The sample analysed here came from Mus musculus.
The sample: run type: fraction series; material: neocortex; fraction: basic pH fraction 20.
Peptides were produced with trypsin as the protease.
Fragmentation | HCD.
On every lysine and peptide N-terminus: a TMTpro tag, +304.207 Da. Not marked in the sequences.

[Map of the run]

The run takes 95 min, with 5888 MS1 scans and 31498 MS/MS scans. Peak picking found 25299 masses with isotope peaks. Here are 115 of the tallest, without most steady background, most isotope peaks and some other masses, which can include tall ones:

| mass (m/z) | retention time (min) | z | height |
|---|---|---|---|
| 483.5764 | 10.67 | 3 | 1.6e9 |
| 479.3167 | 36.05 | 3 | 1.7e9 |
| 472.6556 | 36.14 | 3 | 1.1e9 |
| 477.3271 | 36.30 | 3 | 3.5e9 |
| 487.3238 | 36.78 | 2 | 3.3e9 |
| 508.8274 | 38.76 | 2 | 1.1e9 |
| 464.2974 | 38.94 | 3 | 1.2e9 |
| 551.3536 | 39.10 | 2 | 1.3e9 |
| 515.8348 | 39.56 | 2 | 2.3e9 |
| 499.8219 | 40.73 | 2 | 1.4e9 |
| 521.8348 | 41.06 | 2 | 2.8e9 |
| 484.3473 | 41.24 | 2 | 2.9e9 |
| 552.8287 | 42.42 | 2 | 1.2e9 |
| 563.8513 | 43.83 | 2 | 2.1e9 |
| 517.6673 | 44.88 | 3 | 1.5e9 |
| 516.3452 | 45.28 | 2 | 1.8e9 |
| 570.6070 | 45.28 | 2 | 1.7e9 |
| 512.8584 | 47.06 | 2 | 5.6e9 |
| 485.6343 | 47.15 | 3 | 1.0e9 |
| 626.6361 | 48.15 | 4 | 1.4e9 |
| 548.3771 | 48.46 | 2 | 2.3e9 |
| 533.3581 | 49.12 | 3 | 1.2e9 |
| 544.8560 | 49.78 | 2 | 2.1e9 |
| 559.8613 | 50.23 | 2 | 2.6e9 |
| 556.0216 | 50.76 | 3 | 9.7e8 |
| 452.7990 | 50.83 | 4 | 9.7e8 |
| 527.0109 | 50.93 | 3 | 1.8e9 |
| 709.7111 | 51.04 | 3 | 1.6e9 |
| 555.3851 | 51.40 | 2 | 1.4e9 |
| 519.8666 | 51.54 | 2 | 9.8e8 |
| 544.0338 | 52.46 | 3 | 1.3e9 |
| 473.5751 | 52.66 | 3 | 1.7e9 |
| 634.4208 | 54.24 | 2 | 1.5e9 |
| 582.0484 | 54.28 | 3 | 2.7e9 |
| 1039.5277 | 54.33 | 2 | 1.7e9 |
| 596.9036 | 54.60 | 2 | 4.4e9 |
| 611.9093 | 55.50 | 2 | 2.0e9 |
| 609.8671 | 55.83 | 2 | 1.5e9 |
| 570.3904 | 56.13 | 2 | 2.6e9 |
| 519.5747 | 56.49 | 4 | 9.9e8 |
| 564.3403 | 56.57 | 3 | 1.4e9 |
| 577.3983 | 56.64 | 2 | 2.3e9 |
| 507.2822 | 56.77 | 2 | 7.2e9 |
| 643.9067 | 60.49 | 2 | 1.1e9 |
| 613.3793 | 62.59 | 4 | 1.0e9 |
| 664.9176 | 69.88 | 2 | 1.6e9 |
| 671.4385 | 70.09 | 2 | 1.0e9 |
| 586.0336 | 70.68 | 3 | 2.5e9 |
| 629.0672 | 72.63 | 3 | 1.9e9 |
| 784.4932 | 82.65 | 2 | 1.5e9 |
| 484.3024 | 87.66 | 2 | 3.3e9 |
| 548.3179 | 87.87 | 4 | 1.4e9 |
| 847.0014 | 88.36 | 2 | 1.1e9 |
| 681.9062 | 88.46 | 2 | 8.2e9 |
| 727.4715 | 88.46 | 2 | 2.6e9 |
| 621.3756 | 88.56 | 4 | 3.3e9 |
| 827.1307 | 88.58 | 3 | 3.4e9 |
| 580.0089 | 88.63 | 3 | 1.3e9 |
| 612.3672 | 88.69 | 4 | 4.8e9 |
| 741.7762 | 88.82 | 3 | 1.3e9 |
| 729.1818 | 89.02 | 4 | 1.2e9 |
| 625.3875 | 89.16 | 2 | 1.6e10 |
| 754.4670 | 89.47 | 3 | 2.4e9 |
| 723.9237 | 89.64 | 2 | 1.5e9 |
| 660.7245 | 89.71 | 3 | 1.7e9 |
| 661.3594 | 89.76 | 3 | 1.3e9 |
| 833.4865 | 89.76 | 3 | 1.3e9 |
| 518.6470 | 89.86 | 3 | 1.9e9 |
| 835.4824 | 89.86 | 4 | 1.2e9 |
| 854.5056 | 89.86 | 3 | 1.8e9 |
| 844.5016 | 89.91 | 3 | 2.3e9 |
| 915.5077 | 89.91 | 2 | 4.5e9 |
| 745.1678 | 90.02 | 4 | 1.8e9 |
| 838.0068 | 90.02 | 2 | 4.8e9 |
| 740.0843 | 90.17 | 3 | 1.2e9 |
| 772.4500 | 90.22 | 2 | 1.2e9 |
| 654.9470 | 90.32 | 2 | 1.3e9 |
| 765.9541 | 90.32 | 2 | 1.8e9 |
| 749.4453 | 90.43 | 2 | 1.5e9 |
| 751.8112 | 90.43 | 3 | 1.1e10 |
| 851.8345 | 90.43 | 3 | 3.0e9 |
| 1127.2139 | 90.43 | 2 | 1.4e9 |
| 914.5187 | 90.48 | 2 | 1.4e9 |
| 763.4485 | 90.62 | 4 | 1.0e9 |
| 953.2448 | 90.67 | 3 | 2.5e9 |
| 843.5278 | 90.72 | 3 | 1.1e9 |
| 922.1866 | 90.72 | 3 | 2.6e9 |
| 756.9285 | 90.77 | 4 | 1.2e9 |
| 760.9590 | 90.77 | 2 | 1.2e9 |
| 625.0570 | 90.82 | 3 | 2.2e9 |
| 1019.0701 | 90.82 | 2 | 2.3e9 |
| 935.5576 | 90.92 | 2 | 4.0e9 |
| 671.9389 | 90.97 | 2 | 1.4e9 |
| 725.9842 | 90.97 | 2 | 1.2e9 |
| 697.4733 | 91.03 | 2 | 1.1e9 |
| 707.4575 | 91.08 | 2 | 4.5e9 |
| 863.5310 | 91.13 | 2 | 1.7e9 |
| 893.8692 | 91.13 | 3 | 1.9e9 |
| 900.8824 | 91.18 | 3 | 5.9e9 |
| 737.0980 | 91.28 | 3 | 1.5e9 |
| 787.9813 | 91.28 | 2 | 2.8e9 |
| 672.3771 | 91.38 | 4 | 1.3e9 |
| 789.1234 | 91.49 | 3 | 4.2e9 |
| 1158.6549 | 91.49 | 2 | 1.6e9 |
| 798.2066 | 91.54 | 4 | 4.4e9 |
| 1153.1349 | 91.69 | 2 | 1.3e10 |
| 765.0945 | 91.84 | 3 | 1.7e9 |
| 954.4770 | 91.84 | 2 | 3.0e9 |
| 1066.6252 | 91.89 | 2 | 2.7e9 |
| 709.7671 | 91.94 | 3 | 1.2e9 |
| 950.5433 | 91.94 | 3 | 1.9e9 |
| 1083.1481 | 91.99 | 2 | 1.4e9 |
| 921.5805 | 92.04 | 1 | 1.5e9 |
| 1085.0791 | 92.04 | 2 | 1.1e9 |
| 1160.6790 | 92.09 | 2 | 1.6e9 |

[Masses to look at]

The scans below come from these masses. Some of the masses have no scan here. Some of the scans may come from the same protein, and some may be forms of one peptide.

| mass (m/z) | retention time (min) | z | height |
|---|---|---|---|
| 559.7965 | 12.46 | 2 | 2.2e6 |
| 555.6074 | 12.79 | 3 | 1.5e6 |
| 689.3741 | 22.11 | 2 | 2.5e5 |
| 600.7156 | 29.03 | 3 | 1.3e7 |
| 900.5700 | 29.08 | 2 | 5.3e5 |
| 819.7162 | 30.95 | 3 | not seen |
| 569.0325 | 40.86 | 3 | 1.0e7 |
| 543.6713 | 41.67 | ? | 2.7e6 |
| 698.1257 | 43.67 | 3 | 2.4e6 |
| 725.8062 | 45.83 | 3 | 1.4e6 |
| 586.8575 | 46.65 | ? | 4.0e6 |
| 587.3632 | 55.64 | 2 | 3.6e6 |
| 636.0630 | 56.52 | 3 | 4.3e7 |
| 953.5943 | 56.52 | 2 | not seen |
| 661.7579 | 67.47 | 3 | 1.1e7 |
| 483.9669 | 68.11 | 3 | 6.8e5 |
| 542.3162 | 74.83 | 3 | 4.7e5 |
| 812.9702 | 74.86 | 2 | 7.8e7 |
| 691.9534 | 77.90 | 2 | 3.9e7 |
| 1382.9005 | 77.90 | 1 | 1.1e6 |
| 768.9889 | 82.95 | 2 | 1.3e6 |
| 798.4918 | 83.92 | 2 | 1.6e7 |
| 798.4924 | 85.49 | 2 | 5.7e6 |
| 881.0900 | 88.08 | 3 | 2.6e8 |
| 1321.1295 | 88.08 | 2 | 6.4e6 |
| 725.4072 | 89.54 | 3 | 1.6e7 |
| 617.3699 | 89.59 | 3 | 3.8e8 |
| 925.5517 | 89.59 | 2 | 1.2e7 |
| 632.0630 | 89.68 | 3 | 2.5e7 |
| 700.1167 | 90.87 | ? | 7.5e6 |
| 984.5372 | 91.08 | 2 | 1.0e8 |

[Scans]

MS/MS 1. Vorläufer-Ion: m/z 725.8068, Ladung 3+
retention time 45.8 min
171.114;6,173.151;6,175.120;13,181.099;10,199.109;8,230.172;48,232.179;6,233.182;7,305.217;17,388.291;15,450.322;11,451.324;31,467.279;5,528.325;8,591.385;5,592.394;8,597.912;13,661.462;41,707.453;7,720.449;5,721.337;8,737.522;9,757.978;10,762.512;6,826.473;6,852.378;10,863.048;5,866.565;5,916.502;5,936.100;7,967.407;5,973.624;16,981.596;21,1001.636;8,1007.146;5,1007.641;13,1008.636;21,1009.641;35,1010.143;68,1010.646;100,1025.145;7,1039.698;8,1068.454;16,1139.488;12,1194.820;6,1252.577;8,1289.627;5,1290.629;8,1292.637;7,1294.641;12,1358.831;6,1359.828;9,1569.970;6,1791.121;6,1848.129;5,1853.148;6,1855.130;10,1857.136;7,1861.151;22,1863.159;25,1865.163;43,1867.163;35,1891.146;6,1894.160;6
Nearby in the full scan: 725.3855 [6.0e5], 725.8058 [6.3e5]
Peak labels: 451.32 y(1) +K | 661.46 y(3) +PL | 762.51 y(4) +T | 1194.82 y(5) +K | 597.91 y(5)^2 | 737.52 b(1) +K | 866.57 b(2) +E | 981.60 b(3) +D | 707.45 b(4)^2 +K | 757.98 b(5)^2 +T | 863.05 b(7)^2 +PL | 305.22 cleaved tag
Rank 1: KEDKTPLK
Match confidence: firm
From: Microtubule-associated protein 1B (Map1b, P14873)

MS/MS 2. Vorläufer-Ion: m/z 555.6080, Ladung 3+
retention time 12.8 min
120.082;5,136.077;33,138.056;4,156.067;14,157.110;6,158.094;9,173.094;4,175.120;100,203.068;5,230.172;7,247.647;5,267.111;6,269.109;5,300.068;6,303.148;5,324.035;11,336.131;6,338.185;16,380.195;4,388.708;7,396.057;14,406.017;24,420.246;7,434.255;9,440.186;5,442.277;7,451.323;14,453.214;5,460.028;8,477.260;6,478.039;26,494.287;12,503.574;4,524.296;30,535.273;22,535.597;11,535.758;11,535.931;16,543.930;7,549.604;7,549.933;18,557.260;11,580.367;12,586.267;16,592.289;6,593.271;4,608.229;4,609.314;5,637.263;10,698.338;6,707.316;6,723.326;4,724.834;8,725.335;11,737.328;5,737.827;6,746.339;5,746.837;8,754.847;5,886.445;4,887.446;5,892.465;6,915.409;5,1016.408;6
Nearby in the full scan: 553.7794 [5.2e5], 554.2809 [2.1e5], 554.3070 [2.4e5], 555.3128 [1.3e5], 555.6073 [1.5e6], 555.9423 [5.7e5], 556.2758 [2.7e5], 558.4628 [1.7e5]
Peak labels: 175.12 y(1) +R | 494.29 y(3) +YR | 247.65 y(3)^2 | 609.31 y(4) +D | 420.25 b(1) +D | 535.27 b(2) +D | 698.34 b(3) +Y | 586.27 b(7)^2 | 157.11 y(1)-H2O | 158.09 y(1)-NH3 | 477.26 y(3)-NH3 | 592.29 y(4)-NH3 | 707.32 y(5)-NH3 | 557.26 y(8)-NH3^2 | 549.60 precursor-H2O^3 | 549.93 precursor-NH3^3 | 136.08 immonium Y
Rank 1: DDYSRDDYRR
Match confidence: firm
From: Eukaryotic translation initiation factor 4B (Eif4b, Q8BGD9)

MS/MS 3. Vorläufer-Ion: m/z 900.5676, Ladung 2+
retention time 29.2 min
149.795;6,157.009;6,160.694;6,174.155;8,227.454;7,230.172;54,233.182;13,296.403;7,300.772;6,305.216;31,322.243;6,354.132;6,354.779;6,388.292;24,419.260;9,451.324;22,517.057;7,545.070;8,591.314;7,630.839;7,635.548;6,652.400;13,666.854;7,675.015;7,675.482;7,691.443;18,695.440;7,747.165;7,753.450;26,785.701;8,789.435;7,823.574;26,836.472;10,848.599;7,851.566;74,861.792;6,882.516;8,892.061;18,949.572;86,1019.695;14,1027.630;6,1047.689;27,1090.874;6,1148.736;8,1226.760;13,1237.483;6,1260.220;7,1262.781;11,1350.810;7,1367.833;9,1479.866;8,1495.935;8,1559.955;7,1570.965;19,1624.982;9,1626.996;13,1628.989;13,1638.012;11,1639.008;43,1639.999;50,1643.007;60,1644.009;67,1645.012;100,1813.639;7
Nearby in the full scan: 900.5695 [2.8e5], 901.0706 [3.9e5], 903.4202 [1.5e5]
Peak labels: 451.32 y(1) +K | 652.40 y(3) +NS | 753.45 y(4) +T | 949.57 y(6) +PV | 691.44 y(7)^2 +K | 419.26 b(1) +N | 851.57 b(2) +K | 1047.69 b(4) +PV | 1148.74 b(5) +T | 1262.78 b(6) +N | 823.57 a(2) | 1019.70 a(4) | 892.06 precursor-NH3^2 | 305.22 cleaved tag
Rank 1: NKPVTNSK
Match confidence: firm
From: Eukaryotic translation initiation factor 2A (Eif2a, Q8BJW6)

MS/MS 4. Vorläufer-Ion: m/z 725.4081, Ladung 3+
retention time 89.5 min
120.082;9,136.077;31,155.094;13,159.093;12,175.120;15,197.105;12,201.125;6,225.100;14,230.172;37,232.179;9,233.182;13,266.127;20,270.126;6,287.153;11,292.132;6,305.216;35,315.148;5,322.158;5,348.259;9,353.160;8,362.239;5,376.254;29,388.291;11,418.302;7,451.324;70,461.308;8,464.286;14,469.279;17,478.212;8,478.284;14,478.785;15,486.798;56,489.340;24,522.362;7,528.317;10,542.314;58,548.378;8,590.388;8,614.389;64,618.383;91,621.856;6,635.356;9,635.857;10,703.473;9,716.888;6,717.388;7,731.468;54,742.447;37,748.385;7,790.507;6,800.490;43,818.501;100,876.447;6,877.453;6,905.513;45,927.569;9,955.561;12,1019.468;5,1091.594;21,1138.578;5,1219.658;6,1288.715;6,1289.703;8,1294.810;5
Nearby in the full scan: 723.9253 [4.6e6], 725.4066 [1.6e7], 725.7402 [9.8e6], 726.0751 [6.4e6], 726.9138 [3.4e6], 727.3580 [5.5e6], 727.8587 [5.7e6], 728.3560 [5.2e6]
Peak labels: 451.32 y(1) +K | 614.39 y(2) +Y | 742.45 y(3) +Q | 905.51 y(4) +Y | 1091.59 y(5) +W | 1219.66 y(6) +Q | 376.25 b(1) +A | 489.34 b(2) +L | 618.38 b(3) +E | 731.47 b(4) +I | 818.50 b(5) +S | 955.56 b(6) +H | 478.28 b(6)^2 | 542.31 b(7)^2 +Q | 635.36 b(8)^2 +W | 716.89 b(9)^2 +Y | 800.49 b(5)-H2O | 469.28 b(6)-H2O^2 | 348.26 a(1) | 590.39 a(3) | 703.47 a(4) | 790.51 a(5) | 927.57 a(6) | 197.11 SH-CO internal | 201.13 IS internal | 225.10 SH internal | 266.13 HQ internal | 287.15 QW-CO internal | 292.13 YQ internal | 315.15 QW internal | 353.16 SHQ internal | 478.21 QWY internal | 136.08 immonium Y | 159.09 immonium W | 305.22 cleaved tag | 478.79 b(6)^2 13C | 635.86 b(8)^2 13C | 717.39 b(9)^2 13C
Rank 1: ALEISHQWYQYK
Match confidence: firm
From: Dystrophin (Dmd, P11531)

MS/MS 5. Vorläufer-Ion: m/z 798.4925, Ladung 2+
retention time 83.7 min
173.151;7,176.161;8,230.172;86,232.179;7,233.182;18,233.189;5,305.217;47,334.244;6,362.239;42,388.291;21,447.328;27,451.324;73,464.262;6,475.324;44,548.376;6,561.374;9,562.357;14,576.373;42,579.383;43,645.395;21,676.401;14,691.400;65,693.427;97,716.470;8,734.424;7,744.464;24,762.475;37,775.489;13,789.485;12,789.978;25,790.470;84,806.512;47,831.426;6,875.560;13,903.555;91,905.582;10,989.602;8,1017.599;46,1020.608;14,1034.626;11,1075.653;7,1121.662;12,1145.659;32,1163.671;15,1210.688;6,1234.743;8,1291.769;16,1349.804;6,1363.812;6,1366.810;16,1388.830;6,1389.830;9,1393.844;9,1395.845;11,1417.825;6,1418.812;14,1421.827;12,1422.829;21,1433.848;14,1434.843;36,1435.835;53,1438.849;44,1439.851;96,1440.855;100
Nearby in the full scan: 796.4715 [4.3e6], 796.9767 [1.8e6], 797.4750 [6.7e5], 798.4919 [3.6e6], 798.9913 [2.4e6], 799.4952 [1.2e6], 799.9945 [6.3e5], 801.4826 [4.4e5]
Peak labels: 451.32 y(1) +K | 1034.63 y(6) | 1121.66 y(7) +S | 1234.74 y(8) +I | 362.24 b(1) +G | 475.32 b(2) +I | 562.36 b(3) +S | 676.40 b(4) +N | 789.49 b(5) +L | 1145.66 b(8) +ELN | 790.47 y(4)-NH3 | 903.56 y(5)-NH3 | 1017.60 y(6)-NH3 | 334.24 a(1) | 447.33 a(2) | 789.98 precursor-NH3^2 | 305.22 cleaved tag
Rank 1: GISNLELNK
Match confidence: firm
From: M-phase phosphoprotein 8 (Mphosph8, Q3TYA6)

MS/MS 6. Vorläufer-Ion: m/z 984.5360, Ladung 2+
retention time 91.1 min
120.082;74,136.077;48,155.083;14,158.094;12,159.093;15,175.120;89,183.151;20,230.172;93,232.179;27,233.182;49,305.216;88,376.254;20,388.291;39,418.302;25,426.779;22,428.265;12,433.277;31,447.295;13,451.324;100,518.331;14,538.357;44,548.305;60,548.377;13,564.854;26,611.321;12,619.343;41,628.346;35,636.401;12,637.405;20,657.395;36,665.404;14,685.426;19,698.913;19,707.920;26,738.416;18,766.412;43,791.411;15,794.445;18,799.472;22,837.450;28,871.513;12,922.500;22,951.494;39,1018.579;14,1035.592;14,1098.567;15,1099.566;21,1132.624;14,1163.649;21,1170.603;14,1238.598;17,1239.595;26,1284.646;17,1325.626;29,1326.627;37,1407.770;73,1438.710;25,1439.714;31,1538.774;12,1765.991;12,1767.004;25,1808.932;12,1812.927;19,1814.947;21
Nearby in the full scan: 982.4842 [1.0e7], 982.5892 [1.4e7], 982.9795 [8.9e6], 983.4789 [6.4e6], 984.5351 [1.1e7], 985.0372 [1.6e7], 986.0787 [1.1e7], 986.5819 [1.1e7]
Peak labels: 451.32 y(1) +K | 538.36 y(2) +S | 685.43 y(3) +F | 799.47 y(4) +N | 433.28 b(1) +Q | 548.31 b(2) +D | 619.34 b(3) +A | 766.41 b(4) +F | 837.45 b(5) +A | 951.49 b(6) +N | 1098.57 b(7) +F | 738.42 a(4) | 120.08 immonium F | 305.22 cleaved tag
Rank 1: QDAFANFANFSK
Match confidence: firm
From: Clathrin interactor 1 (Clint1, Q99KN9)

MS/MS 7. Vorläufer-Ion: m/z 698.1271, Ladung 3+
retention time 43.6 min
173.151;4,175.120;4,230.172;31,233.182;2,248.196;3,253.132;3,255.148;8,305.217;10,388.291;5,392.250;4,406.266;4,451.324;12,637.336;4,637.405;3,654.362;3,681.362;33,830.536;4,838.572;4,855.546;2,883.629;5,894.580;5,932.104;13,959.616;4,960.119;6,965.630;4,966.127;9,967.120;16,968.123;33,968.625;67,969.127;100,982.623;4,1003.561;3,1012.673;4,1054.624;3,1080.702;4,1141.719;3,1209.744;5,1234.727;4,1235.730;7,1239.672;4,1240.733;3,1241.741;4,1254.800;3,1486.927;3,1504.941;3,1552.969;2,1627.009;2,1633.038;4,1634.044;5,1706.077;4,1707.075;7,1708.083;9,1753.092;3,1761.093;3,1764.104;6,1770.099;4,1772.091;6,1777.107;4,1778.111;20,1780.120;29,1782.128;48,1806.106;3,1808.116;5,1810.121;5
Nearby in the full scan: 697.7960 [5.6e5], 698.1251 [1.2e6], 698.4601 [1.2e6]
Peak labels: 451.32 y(1) +K | 883.63 y(2) +K | 1012.67 y(3) +E | 1141.72 y(4) +E | 1254.80 y(5) +L | 406.27 b(1) +T | 838.57 b(2) +K | 1080.70 b(4) +LE | 1209.74 b(5) +E | 305.22 cleaved tag
Rank 1: TKLEEKK
Match confidence: good
From: Microtubule-associated protein 1B (Map1b, P14873)

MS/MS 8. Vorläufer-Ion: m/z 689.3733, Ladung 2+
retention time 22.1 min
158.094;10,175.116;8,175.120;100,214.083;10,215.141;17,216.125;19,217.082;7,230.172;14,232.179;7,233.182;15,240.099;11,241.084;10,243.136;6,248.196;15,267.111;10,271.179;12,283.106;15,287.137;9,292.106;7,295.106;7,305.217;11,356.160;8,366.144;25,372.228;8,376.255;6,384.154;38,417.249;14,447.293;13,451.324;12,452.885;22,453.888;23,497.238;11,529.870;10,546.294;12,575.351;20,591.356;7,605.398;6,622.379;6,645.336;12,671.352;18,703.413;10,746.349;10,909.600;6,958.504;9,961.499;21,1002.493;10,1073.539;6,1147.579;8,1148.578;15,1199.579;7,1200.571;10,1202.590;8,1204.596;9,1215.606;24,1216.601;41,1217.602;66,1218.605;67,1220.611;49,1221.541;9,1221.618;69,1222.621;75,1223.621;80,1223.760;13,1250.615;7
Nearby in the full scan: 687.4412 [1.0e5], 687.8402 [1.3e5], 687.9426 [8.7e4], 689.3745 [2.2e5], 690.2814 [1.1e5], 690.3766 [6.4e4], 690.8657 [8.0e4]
Peak labels: 175.12 y(1) +R | 417.25 y(3) +LE | 546.29 y(4) +E | 1002.49 y(8) | 376.26 b(1) +A | 447.29 b(2) +A | 575.35 b(3) +Q | 703.41 b(4) +Q | 961.50 b(6) +EE | 158.09 y(1)-NH3 | 287.14 y(2)-NH3 | 305.22 cleaved tag
Rank 1: AAQQEELER
Match confidence: firm
From: Helicase ARIP4 (Rad54l2, Q99NG0)

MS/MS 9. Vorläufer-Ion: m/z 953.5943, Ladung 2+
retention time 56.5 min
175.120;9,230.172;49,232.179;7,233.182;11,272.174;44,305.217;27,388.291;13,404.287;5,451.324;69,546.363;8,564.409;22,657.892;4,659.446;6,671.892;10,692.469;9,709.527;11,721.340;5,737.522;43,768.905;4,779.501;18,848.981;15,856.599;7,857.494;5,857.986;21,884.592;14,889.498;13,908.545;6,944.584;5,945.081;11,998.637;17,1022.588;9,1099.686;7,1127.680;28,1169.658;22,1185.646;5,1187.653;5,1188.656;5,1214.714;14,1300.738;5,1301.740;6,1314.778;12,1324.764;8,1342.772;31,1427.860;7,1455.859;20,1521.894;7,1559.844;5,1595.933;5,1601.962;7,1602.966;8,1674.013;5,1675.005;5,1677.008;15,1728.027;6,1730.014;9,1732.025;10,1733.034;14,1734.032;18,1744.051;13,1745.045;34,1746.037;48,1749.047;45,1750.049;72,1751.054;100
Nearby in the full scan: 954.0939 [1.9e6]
Peak labels: 451.32 y(1) +K | 564.41 y(2) +I | 692.47 y(3) +Q | 779.50 y(4) +S | 908.55 y(5) +E | 1022.59 y(6) +N | 1169.66 y(7) +F | 737.52 b(1) +K | 884.59 b(2) +F | 998.64 b(3) +N | 1127.68 b(4) +E | 1214.71 b(5) +S | 1342.77 b(6) +Q | 671.89 b(6)^2 | 1455.86 b(7) +I | 1324.76 b(6)-H2O | 709.53 a(1) | 856.60 a(2) | 1099.69 a(4) | 1314.78 a(6) | 1427.86 a(7) | 944.58 precursor-H2O^2 | 945.08 precursor-NH3^2 | 305.22 cleaved tag
Rank 1: KFNESQIK
Match confidence: firm
From: Rho GTPase-activating protein 5 (Arhgap5, P97393)

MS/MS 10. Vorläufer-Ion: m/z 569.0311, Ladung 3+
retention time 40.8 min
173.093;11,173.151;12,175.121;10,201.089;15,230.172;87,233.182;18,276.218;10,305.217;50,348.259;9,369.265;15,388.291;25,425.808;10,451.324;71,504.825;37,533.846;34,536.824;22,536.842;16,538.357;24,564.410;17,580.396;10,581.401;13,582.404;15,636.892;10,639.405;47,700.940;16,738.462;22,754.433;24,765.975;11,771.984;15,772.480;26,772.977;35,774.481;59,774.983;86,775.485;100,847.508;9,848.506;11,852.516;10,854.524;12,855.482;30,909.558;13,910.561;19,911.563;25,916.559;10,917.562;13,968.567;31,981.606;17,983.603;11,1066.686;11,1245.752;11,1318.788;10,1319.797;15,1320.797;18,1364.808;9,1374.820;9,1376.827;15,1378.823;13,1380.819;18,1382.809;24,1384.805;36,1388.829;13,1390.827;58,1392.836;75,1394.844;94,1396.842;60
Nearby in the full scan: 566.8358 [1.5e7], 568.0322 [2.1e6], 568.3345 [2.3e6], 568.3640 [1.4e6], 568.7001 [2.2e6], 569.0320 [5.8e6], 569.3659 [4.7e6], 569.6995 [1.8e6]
Peak labels: 451.32 y(1) +K | 538.36 y(2) +S | 639.41 y(3) +T | 754.43 y(4) +D | 855.48 y(5) +T | 968.57 y(6) +L | 369.27 b(1)^2 +K | 425.81 b(2)^2 +L | 1066.69 b(4) +TD | 533.85 b(4)^2 | 305.22 cleaved tag
Rank 1: KLTDTSK
Match confidence: firm
From: Cell division cycle and apoptosis regulator protein 1 (Ccar1, Q8CH18)

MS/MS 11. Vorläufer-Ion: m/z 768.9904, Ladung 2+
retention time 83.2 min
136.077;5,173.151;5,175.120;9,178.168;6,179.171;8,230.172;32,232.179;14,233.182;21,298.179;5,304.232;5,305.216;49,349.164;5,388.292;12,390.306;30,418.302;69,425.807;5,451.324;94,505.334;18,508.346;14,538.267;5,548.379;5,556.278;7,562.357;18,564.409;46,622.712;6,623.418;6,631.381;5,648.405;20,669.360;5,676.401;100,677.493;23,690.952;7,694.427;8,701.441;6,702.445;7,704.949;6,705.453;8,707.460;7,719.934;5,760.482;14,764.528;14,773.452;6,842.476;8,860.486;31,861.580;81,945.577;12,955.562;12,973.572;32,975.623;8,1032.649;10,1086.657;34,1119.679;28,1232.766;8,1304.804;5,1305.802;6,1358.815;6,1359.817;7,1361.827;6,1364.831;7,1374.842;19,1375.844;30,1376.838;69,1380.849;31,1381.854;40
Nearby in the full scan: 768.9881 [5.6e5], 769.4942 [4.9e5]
Peak labels: 451.32 y(1) +K | 564.41 y(2) +I | 677.49 y(3) +L | 764.53 y(4) +S | 861.58 y(5) +P | 975.62 y(6) +N | 1032.65 y(7) +G | 1119.68 y(8) +S | 418.30 b(1) +I | 505.33 b(2) +S | 562.36 b(3) +G | 676.40 b(4) +N | 773.45 b(5) +P | 860.49 b(6) +S | 973.57 b(7) +L | 1086.66 b(8) +I | 842.48 b(6)-H2O | 955.56 b(7)-H2O | 390.31 a(1) | 648.41 a(4) | 945.58 a(7) | 760.48 precursor-NH3^2 | 298.18 PSL internal | 305.22 cleaved tag
Rank 1: ISGNPSLIK
Match confidence: firm
From: Forkhead box protein P1 (Foxp1, P58462)

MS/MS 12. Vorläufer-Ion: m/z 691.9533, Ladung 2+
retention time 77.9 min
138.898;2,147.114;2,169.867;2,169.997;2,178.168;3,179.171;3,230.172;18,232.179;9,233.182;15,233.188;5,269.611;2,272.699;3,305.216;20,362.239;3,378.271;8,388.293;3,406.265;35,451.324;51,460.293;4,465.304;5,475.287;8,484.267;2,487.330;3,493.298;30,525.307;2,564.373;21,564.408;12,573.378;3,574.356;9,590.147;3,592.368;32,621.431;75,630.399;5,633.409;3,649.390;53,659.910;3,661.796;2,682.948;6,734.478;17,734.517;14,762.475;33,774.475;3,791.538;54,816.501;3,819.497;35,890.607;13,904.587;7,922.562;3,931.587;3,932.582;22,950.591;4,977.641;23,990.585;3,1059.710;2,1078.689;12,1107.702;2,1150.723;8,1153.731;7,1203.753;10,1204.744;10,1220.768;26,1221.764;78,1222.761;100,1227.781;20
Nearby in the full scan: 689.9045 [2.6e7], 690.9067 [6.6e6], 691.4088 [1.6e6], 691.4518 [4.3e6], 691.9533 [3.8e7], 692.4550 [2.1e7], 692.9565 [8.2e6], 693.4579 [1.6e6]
Peak labels: 451.32 y(1) +K | 564.41 y(2) +L | 621.43 y(3) +G | 734.52 y(4) +I | 791.54 y(5) +G | 890.61 y(6) +V | 977.64 y(7) +S | 406.27 b(1) +T | 493.30 b(2) +S | 592.37 b(3) +V | 649.39 b(4) +G | 762.48 b(5) +I | 819.50 b(6) +G | 932.58 b(7) +L | 475.29 b(2)-H2O | 574.36 b(3)-H2O | 378.27 a(1) | 465.30 a(2) | 564.37 a(3) | 734.48 a(5) | 904.59 a(7) | 682.95 precursor-H2O^2 | 305.22 cleaved tag
Rank 1: TSVGIGLK
Match confidence: firm
From: Agrin (Agrn, A2ASQ1)

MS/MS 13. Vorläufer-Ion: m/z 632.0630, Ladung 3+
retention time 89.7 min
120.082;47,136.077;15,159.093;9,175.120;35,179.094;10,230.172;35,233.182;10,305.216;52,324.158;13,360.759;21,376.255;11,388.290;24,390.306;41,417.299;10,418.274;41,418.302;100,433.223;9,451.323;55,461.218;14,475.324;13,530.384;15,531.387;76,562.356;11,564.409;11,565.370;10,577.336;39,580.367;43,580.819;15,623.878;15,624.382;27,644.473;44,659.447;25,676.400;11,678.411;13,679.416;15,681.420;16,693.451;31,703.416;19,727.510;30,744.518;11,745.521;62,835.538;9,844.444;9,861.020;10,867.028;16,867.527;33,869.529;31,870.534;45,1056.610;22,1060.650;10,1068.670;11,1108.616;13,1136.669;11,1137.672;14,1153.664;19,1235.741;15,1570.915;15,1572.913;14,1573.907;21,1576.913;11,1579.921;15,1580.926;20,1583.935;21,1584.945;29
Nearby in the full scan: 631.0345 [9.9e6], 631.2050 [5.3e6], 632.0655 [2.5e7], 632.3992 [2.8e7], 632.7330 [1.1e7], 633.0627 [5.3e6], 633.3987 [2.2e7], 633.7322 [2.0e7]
Peak labels: 451.32 y(1) +K | 564.41 y(2) +L | 360.76 y(3)^2 +R | 835.54 y(4) +D | 418.27 y(4)^2 | 1136.67 y(7) +SVD | 1235.74 y(8) +V | 418.30 b(1) +L | 531.39 b(2) +L | 659.45 b(3) +Q | 390.31 a(1) | 305.22 cleaved tag | 1137.67 y(7) 13C
Rank 1: LLQVSVDDRLK
Match confidence: firm
From: Utrophin (Utrn, E9Q6R7)

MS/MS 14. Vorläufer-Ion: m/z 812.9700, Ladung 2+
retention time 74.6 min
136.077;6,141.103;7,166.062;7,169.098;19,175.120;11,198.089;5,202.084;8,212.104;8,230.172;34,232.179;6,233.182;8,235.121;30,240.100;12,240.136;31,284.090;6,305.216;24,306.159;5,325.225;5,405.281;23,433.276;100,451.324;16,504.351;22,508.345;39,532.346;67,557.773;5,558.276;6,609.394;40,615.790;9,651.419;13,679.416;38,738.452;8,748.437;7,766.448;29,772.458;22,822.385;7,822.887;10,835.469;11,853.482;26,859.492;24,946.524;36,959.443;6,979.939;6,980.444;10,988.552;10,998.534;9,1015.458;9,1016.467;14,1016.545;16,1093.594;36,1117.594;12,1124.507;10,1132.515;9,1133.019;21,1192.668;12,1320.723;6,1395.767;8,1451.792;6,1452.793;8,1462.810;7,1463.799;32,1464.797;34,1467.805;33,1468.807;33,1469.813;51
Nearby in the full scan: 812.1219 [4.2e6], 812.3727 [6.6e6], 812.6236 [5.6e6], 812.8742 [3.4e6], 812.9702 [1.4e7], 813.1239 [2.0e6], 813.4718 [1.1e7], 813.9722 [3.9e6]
Peak labels: 451.32 y(1) +K | 508.35 y(2) +G | 609.39 y(3) +T | 772.46 y(4) +Y | 859.49 y(5) +S | 946.52 y(6) +S | 1093.59 y(7) +F | 1192.67 y(8) +V | 433.28 b(1) +Q | 532.35 b(2) +V | 679.42 b(3) +F | 766.45 b(4) +S | 853.48 b(5) +S | 1016.55 b(6) +Y | 1117.59 b(7) +T | 748.44 b(4)-H2O | 835.47 b(5)-H2O | 998.53 b(6)-H2O | 405.28 a(1) | 504.35 a(2) | 651.42 a(3) | 738.45 a(4) | 988.55 a(6) | 136.08 immonium Y | 305.22 cleaved tag
Rank 1: QVFSSYTGK
Match confidence: firm
From: Receptor-type tyrosine-protein phosphatase zeta (Ptprz1, B9EKR1)

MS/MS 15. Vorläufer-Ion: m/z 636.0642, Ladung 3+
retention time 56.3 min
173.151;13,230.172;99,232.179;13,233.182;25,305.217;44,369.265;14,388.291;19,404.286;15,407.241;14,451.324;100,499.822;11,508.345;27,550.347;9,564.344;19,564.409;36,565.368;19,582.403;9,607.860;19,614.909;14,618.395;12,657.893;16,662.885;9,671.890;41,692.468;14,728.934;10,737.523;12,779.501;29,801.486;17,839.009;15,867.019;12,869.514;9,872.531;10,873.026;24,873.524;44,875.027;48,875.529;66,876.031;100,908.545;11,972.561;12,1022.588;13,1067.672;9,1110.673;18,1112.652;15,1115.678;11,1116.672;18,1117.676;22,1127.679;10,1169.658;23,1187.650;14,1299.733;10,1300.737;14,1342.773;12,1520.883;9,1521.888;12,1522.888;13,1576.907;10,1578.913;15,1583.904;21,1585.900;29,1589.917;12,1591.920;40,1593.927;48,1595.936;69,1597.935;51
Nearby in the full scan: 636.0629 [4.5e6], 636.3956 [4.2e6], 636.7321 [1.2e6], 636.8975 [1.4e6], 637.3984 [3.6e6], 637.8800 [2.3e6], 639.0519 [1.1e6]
Same neutral mass as scan 9, in a different charge state and at about the same time. Recurring here: scan 9's b(6)^2, y(1), y(2), y(3), y(4), y(5), y(6) and y(7).
Peak labels: 451.32 y(1) +K | 564.41 y(2) +I | 692.47 y(3) +Q | 779.50 y(4) +S | 908.55 y(5) +E | 1022.59 y(6) +N | 1169.66 y(7) +F | 737.52 b(1) +K | 369.27 b(1)^2 | 499.82 b(3)^2 +FN | 1127.68 b(4) +E | 564.34 b(4)^2 | 607.86 b(5)^2 +S | 1342.77 b(6) +Q | 671.89 b(6)^2 | 662.89 b(6)-H2O^2 | 305.22 cleaved tag
Rank 1: KFNESQIK
Match confidence: firm
From: Rho GTPase-activating protein 5 (Arhgap5, P97393)

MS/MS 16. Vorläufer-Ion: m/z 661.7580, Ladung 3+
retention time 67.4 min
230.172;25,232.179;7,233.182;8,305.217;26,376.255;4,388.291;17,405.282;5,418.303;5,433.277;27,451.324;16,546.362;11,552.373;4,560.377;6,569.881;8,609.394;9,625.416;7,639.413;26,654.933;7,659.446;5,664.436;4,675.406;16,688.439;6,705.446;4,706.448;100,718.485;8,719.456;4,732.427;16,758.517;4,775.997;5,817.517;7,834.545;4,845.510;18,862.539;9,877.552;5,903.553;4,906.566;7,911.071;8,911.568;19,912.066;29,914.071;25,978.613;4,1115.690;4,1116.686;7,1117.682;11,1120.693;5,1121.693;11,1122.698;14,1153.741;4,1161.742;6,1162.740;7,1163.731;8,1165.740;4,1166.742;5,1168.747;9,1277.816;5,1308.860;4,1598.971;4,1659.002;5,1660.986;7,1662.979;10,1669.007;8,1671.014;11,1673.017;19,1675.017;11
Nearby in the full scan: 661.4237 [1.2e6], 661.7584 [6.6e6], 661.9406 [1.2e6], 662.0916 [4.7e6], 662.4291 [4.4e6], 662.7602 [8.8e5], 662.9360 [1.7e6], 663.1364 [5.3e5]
Peak labels: 451.32 y(1) +K | 552.37 y(2) +T | 609.39 y(3) +G | 706.45 y(4) +P | 569.88 y(5)^2 +K | 1308.86 y(7) +GL | 654.93 y(7)^2 | 719.46 y(8)^2 +E | 776.00 y(9)^2 +L | 433.28 b(1) +Q | 546.36 b(2) +L | 675.41 b(3) +E | 732.43 b(4) +G | 845.51 b(5) +L | 1277.82 b(6) +K | 639.41 b(6)^2 | 688.44 y(4)-H2O | 405.28 a(1) | 817.52 a(5) | 305.22 cleaved tag
Rank 1: QLEGLKPGTK
Match confidence: firm
From: Pogo transposable element with ZNF domain (Pogz, Q8BZH4)

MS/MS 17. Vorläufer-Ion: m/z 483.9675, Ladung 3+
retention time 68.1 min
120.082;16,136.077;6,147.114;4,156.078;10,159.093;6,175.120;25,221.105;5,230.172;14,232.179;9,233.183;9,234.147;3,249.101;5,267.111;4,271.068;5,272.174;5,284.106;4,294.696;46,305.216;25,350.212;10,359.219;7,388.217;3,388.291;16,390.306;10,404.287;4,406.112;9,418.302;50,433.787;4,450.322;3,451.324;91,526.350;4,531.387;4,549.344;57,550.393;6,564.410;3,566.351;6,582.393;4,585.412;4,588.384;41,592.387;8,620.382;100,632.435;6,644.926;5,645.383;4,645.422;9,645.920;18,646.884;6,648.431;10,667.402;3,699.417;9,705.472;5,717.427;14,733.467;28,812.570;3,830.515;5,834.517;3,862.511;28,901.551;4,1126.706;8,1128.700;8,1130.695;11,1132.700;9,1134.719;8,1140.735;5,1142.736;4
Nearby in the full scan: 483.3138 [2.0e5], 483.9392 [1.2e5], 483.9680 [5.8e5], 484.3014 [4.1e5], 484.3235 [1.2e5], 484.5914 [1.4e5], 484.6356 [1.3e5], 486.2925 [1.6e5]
Peak labels: 451.32 y(1) +K | 588.38 y(2) +H | 294.70 y(2)^2 | 717.43 y(3) +E | 359.22 y(3)^2 | 830.52 y(4) +L | 901.55 y(5) +A | 418.30 b(1) +L | 549.34 b(2) +M | 620.38 b(3) +A | 733.47 b(4) +L | 862.51 b(5) +E | 699.42 y(3)-H2O | 350.21 y(3)-H2O^2 | 390.31 a(1) | 592.39 a(3) | 705.47 a(4) | 834.52 a(5) | 249.10 EH-H2O internal | 267.11 EH internal | 305.22 cleaved tag
Rank 1: LMALEHK
Match confidence: firm
From: Chromodomain-helicase-DNA-binding protein 6 (Chd6, A3KFM7)

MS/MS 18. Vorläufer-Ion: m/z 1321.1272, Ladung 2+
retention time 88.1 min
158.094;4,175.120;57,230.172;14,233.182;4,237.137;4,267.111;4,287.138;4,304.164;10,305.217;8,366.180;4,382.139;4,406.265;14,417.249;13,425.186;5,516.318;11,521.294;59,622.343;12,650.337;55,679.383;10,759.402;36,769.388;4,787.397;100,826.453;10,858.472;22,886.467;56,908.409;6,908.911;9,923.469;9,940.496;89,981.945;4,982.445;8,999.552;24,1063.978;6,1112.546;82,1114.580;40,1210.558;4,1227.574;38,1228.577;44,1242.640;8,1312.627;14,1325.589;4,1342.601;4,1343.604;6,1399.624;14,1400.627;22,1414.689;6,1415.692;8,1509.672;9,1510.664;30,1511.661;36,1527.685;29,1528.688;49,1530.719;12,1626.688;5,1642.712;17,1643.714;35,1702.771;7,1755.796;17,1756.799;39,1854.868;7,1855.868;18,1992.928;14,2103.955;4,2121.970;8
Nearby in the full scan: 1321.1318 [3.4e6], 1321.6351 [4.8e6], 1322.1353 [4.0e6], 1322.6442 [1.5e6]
Peak labels: 175.12 y(1) +R | 304.16 y(2) +E | 417.25 y(3) +I | 516.32 y(4) +V | 679.38 y(5) +Y | 826.45 y(6) +F | 940.50 y(7) +N | 1112.55 y(9) +GD | 1227.57 y(10) +D | 1342.60 y(11) +D | 1399.62 y(12) +G | 1527.69 y(13) +Q | 1642.71 y(14) +D | 1755.80 y(15) +I | 1854.87 y(16) +V | 406.27 b(1) +T | 521.29 b(2) +D | 650.34 b(3) +E | 787.40 b(4) +H | 886.47 b(5) +V | 999.55 b(6) +I | 1114.58 b(7) +D | 1242.64 b(8) +Q | 1414.69 b(10) +GD | 908.41 b(14)^2 | 981.95 b(15)^2 +F | 158.09 y(1)-NH3 | 287.14 y(2)-NH3 | 923.47 y(7)-NH3 | 1210.56 y(10)-NH3 | 1509.67 y(13)-H2O | 1510.66 y(13)-NH3 | 2103.96 y(18)-NH3 | 769.39 b(4)-H2O | 622.34 a(3) | 759.40 a(4) | 858.47 a(5) | 1312.63 precursor-NH3^2 | 237.14 HV internal | 267.11 EH internal | 366.18 EHV internal | 382.14 DEH internal | 425.19 NFY internal | 305.22 cleaved tag | 908.91 b(14)^2 13C | 982.45 b(15)^2 13C | 1228.58 y(10) 13C | 1343.60 y(11) 13C | 1400.63 y(12) 13C | 1415.69 b(10) 13C | 1511.66 y(13)-NH3 13C | 1528.69 y(13) 13C
Rank 1: TDEHVIDQGDDGDNFYVIER
Match confidence: firm
From: cAMP-dependent protein kinase type II-alpha regulatory subunit (Prkar2a, P12367)

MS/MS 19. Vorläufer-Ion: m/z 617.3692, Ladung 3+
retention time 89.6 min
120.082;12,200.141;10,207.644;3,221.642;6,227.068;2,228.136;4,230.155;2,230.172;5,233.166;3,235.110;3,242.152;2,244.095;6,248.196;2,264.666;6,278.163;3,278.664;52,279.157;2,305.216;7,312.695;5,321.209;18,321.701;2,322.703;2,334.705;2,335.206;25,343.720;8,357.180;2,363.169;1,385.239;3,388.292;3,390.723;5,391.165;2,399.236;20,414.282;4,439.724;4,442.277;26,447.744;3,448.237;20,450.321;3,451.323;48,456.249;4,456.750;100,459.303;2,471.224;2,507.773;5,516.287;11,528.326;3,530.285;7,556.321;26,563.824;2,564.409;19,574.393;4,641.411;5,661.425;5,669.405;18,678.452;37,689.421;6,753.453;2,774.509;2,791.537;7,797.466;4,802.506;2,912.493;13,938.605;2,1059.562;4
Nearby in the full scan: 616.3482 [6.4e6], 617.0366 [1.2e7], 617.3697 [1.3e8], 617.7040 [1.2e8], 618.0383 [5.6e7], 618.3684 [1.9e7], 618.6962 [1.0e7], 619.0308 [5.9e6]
Peak labels: 451.32 y(1) +K | 564.41 y(2) +I | 678.45 y(3) +N | 791.54 y(4) +I | 938.61 y(5) +F | 442.28 b(1) +H | 221.64 b(1)^2 | 556.32 b(2) +N | 278.66 b(2)^2 | 669.41 b(3) +L | 335.21 b(3)^2 | 797.47 b(4) +Q | 399.24 b(4)^2 | 912.49 b(5) +D | 456.75 b(5)^2 | 1059.56 b(6) +F | 530.29 b(6)^2 | 661.43 y(3)-NH3 | 774.51 y(4)-NH3 | 390.72 b(4)-NH3^2 | 447.74 b(5)-H2O^2 | 448.24 b(5)-NH3^2 | 414.28 a(1) | 528.33 a(2) | 641.41 a(3) | 200.14 NL-CO internal | 228.14 NL internal | 242.15 LQ internal | 244.10 QD internal | 357.18 LQD internal | 391.17 QDF internal | 471.22 NLQD internal | 120.08 immonium F | 305.22 cleaved tag
Rank 1: HNLQDFINIK
Match confidence: firm
From: Microtubule-associated protein 1B (Map1b, P14873)

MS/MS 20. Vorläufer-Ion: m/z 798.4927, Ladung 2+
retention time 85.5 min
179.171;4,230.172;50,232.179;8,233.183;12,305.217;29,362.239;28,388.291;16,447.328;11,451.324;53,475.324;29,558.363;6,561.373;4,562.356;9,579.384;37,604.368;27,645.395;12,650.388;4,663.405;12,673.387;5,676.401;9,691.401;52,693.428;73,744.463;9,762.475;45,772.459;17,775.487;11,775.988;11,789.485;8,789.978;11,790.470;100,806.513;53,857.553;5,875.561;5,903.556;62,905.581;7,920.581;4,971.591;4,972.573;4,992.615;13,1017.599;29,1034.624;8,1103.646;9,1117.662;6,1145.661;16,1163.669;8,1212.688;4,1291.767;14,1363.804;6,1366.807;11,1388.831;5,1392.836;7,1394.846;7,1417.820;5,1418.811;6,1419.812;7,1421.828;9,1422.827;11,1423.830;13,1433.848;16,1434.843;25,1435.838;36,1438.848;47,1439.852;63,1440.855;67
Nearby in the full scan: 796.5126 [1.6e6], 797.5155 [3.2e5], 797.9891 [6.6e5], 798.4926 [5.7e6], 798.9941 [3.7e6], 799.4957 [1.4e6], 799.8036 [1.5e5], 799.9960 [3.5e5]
The same precursor as scan 5, but 2 min later. Recurring here: scan 5's b(1), b(2), b(3), b(4), b(5), b(8), y(1) and y(6).
Peak labels: 451.32 y(1) +K | 920.58 y(5) | 1034.62 y(6) +N | 362.24 b(1) +G | 475.32 b(2) +I | 562.36 b(3) +S | 676.40 b(4) +N | 789.49 b(5) +L | 1145.66 b(8) +ELN | 790.47 y(4)-NH3 | 903.56 y(5)-NH3 | 1017.60 y(6)-NH3 | 1103.65 y(7)-H2O | 772.46 b(5)-NH3 | 447.33 a(2) | 1117.66 a(8) | 789.98 precursor-NH3^2 | 305.22 cleaved tag
Rank 1: GISNLELNK
Match confidence: firm
From: M-phase phosphoprotein 8 (Mphosph8, Q3TYA6)

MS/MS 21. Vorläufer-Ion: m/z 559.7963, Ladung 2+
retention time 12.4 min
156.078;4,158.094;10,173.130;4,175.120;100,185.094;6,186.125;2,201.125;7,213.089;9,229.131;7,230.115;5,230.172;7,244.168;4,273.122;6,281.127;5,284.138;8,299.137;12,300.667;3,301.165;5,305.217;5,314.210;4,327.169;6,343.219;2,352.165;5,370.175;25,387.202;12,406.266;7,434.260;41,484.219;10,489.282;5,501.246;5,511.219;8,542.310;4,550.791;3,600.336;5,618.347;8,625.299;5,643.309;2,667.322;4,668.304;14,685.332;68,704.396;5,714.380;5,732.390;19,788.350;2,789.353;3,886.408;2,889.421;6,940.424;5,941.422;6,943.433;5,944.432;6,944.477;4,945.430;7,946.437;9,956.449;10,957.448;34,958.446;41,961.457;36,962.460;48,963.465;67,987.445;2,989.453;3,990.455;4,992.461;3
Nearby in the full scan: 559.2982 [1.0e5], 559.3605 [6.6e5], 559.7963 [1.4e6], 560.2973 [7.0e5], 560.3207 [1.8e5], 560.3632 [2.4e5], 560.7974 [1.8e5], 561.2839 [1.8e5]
Peak labels: 175.12 y(1) +R | 387.20 y(3) +PD | 501.25 y(4) +N | 685.33 y(6) +PS | 434.26 b(1) +E | 618.35 b(3) +PS | 732.39 b(4) +N | 944.48 b(6) +PD | 158.09 y(1)-NH3 | 273.12 y(2)-NH3 | 370.18 y(3)-NH3 | 484.22 y(4)-NH3 | 667.32 y(6)-H2O | 668.30 y(6)-NH3 | 600.34 b(3)-H2O | 714.38 b(4)-H2O | 406.27 a(1) | 704.40 a(4) | 550.79 precursor-H2O^2 | 185.09 PS internal | 213.09 PD internal | 281.13 PSN-H2O internal | 299.14 PSN internal | 511.22 PSNPD internal | 305.22 cleaved tag
Rank 1: EPSNPDR
Match confidence: fair
From: Eukaryotic translation initiation factor 4B (Eif4b, Q8BGD9), if the peptide is right

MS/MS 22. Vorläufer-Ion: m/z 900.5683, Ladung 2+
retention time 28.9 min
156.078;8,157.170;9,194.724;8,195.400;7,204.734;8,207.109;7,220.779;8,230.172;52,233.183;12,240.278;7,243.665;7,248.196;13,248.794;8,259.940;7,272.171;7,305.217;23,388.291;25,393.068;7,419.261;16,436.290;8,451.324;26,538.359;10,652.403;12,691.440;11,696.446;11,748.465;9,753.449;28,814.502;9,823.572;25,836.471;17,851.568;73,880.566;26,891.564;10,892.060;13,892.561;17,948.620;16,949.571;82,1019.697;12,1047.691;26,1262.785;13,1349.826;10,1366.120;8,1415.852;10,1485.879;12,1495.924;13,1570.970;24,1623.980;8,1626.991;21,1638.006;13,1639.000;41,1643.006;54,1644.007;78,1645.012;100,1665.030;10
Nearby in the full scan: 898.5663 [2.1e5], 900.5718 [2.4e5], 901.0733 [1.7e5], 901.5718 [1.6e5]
Same precursor as scan 3 and at about the same time. Shared peaks include scan 3's b(2), b(4), b(6), y(1), y(3), y(4), y(6) and y(7)^2.
Peak labels: 451.32 y(1) +K | 538.36 y(2) +S | 652.40 y(3) +N | 753.45 y(4) +T | 949.57 y(6) +PV | 691.44 y(7)^2 +K | 419.26 b(1) +N | 851.57 b(2) +K | 948.62 b(3) +P | 1047.69 b(4) +V | 1262.79 b(6) +TN | 1349.83 b(7) +S | 823.57 a(2) | 1019.70 a(4) | 891.56 precursor-H2O^2 | 892.06 precursor-NH3^2 | 305.22 cleaved tag | 892.56 precursor-NH3^2 13C
Rank 1: NKPVTNSK
Match confidence: firm
From: Eukaryotic translation initiation factor 2A (Eif2a, Q8BJW6)

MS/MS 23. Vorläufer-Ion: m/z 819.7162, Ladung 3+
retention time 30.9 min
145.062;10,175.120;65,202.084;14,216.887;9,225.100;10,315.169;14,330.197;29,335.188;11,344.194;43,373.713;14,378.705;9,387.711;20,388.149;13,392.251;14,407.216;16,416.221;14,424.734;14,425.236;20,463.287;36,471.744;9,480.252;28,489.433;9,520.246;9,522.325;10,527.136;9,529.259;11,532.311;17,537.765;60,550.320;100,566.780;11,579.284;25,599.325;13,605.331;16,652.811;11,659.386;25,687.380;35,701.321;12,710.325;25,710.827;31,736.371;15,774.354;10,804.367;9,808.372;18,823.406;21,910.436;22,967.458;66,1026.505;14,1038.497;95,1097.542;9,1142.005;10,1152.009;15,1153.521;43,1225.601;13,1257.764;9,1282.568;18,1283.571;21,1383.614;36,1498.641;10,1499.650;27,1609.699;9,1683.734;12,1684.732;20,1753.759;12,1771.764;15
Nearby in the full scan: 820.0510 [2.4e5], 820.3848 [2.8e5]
Peak labels: 175.12 y(1) +R | 605.33 y(5) | 736.37 y(6) +M | 823.41 y(7) +S | 910.44 y(8) +S | 967.46 y(9) +G | 1038.50 y(10) +A | 1153.52 y(11) +D | 1282.57 y(12) +E | 1383.61 y(13) +T | 1498.64 y(14) +D | 1683.73 y(16) +GQ | 392.25 b(1) +S | 463.29 b(2) +A | 550.32 b(3) +S | 687.38 b(4) +H | 344.19 b(4)^2 | 387.71 b(5)^2 +S | 416.22 b(6)^2 +G | 480.25 b(7)^2 +Q | 537.77 b(8)^2 +D | 652.81 b(10)^2 +TE | 710.33 b(11)^2 +D | 774.35 b(13)^2 +AG | 1142.01 b(20)^2 | 532.31 b(3)-H2O | 335.19 b(4)-H2O^2 | 378.71 b(5)-H2O^2 | 407.22 b(6)-H2O^2 | 579.28 b(9)-H2O^2 | 701.32 b(11)-H2O^2 | 522.33 a(3) | 659.39 a(4) | 145.06 SG internal | 225.10 SH internal | 388.15 SGQD internal | 710.83 b(11)^2 13C | 1283.57 y(12) 13C | 1684.73 y(16) 13C
Rank 1: SASHSGQDTEDAGSSMSTLER
Match confidence: firm
From: Netrin receptor DCC (Dcc, P70211)

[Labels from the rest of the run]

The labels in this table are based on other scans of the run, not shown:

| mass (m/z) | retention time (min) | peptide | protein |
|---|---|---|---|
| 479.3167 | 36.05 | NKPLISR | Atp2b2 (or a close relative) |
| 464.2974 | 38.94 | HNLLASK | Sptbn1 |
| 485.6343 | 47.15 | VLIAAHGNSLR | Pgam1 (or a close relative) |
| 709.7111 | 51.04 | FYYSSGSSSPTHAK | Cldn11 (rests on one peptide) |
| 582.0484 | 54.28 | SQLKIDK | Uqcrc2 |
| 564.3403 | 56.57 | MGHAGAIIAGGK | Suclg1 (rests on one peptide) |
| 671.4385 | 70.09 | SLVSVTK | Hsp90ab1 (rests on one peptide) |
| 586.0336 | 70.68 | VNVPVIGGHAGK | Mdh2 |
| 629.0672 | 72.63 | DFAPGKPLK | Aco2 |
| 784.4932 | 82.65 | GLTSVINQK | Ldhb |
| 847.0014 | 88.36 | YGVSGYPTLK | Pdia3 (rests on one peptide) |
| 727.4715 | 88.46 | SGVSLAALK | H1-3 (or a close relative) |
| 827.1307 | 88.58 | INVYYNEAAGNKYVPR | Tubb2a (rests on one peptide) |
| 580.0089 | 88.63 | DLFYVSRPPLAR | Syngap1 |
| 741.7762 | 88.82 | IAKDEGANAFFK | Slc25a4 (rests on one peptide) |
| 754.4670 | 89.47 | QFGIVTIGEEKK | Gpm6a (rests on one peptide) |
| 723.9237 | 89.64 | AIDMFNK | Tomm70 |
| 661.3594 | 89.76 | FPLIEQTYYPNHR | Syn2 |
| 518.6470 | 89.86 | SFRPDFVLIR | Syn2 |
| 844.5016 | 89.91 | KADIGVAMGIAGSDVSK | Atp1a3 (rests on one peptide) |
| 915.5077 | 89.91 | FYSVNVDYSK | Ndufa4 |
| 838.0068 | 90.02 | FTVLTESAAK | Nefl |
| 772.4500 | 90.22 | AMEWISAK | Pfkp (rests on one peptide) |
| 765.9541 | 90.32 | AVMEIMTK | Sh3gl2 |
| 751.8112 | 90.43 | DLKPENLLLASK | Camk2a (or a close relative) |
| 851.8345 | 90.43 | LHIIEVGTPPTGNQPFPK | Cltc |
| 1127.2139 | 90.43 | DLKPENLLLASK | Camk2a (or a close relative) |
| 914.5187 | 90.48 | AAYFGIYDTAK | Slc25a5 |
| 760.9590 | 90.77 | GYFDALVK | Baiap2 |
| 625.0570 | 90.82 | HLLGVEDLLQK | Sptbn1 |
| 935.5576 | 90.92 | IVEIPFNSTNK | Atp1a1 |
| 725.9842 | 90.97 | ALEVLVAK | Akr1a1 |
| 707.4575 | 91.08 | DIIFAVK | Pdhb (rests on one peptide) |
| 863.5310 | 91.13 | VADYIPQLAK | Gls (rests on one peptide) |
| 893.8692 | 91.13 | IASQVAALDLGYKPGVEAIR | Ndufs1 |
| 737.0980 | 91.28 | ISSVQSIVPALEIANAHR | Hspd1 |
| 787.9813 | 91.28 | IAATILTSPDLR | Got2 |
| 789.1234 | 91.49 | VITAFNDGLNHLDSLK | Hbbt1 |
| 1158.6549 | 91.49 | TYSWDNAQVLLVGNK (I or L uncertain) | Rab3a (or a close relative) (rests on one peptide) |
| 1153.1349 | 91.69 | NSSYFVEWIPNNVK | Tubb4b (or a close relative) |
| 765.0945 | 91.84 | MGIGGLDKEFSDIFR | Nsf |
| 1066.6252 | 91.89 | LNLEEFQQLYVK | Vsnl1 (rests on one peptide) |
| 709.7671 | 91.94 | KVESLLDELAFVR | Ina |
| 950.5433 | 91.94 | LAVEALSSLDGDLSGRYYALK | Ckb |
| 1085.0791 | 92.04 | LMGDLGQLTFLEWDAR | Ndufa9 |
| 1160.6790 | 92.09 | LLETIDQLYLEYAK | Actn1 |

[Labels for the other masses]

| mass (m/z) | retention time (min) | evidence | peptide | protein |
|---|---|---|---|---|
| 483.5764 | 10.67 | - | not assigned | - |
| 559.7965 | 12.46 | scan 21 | EPSNPDR (uncertain) | Eif4b, if the peptide is right |
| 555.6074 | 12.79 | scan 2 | DDYSRDDYRR | Eif4b |
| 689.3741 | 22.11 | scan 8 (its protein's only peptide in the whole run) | AAQQEELER | Rad54l2 (rests on one peptide) |
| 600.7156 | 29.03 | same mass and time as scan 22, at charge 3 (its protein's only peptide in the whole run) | NKPVTNSK | Eif2a (rests on one peptide) |
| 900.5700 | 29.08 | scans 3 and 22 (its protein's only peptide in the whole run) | NKPVTNSK | Eif2a (rests on one peptide) |
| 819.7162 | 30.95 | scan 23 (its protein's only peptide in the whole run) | SASHSGQDTEDAGSSMSTLER | Dcc (rests on one peptide) |
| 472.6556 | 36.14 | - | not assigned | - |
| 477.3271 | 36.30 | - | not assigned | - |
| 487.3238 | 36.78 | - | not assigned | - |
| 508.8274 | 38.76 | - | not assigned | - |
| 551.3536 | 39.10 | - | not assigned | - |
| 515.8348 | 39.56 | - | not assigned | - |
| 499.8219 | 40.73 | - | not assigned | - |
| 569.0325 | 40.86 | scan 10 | KLTDTSK | Ccar1 |
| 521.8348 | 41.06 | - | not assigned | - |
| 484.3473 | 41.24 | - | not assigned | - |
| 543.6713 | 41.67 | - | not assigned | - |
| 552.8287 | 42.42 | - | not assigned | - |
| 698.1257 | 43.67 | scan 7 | TKLEEKK | Map1b |
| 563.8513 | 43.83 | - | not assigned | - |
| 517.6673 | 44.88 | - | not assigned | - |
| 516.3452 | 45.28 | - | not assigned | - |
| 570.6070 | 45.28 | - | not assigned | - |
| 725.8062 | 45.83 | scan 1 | KEDKTPLK | Map1b |
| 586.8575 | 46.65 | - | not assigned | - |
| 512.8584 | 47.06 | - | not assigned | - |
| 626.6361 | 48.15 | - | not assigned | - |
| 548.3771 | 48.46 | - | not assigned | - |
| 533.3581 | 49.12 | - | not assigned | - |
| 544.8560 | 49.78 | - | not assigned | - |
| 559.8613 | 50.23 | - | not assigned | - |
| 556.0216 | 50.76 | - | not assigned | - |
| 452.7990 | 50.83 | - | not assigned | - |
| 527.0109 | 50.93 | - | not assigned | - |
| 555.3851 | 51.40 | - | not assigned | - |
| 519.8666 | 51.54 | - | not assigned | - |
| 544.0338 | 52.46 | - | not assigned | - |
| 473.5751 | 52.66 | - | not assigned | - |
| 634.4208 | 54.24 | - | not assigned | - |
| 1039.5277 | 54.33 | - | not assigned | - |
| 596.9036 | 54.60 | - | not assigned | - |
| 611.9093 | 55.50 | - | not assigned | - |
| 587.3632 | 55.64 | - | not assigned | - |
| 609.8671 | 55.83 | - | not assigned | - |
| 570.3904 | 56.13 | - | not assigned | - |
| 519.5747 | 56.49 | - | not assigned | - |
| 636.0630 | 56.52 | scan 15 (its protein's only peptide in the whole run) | KFNESQIK | Arhgap5 (rests on one peptide) |
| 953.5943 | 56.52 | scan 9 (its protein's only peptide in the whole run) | KFNESQIK | Arhgap5 (rests on one peptide) |
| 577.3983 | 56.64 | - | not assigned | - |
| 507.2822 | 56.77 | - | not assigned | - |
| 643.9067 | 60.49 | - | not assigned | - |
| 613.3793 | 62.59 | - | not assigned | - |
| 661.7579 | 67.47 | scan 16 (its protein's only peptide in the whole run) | QLEGLKPGTK | Pogz (rests on one peptide) |
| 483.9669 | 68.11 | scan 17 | LMALEHK | Chd6 |
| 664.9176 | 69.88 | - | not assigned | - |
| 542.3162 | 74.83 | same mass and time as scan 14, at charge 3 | QVFSSYTGK | Ptprz1 |
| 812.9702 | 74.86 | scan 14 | QVFSSYTGK | Ptprz1 |
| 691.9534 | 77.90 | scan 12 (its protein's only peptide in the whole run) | TSVGIGLK | Agrn (rests on one peptide) |
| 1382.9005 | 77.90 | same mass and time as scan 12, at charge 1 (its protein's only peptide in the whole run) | TSVGIGLK | Agrn (rests on one peptide) |
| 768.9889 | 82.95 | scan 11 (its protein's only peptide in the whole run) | ISGNPSLIK | Foxp1 (rests on one peptide) |
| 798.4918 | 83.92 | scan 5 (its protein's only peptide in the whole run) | GISNLELNK | Mphosph8 (rests on one peptide) |
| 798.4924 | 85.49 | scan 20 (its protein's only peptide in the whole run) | GISNLELNK | Mphosph8 (rests on one peptide) |
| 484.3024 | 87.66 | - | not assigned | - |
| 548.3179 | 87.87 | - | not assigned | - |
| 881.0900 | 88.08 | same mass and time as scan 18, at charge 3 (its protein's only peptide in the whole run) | TDEHVIDQGDDGDNFYVIER | Prkar2a (rests on one peptide) |
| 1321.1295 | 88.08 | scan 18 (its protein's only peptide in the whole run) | TDEHVIDQGDDGDNFYVIER | Prkar2a (rests on one peptide) |
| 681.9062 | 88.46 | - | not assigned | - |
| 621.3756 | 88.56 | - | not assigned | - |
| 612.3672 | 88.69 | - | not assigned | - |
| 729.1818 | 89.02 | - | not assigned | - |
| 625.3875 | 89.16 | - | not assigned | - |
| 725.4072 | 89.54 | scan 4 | ALEISHQWYQYK | Dmd |
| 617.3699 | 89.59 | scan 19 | HNLQDFINIK | Map1b |
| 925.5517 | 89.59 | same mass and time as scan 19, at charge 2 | HNLQDFINIK | Map1b |
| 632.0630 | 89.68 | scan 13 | LLQVSVDDRLK | Utrn |
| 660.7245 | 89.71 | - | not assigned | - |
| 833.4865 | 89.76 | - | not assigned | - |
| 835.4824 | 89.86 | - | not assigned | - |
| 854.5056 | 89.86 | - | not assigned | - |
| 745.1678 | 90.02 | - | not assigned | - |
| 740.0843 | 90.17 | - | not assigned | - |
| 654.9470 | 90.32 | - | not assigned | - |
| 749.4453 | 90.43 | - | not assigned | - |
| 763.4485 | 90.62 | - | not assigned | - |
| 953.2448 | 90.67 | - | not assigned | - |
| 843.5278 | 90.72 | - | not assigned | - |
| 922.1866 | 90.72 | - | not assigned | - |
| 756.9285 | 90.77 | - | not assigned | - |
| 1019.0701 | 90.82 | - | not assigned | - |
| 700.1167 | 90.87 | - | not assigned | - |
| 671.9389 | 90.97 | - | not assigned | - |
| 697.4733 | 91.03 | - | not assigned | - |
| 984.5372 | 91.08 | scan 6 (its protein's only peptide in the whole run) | QDAFANFANFSK | Clint1 (rests on one peptide) |
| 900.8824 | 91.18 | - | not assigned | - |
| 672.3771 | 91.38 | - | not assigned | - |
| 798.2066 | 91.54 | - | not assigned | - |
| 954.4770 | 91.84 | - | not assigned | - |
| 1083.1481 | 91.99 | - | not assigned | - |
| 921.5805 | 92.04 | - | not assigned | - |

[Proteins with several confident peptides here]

- Scans 1, 7 and 19: 3 peptides of Microtubule-associated protein 1B (Map1b, P14873). These scans cover residues 204-213, 644-650 and 661-668 of its 2464 residues.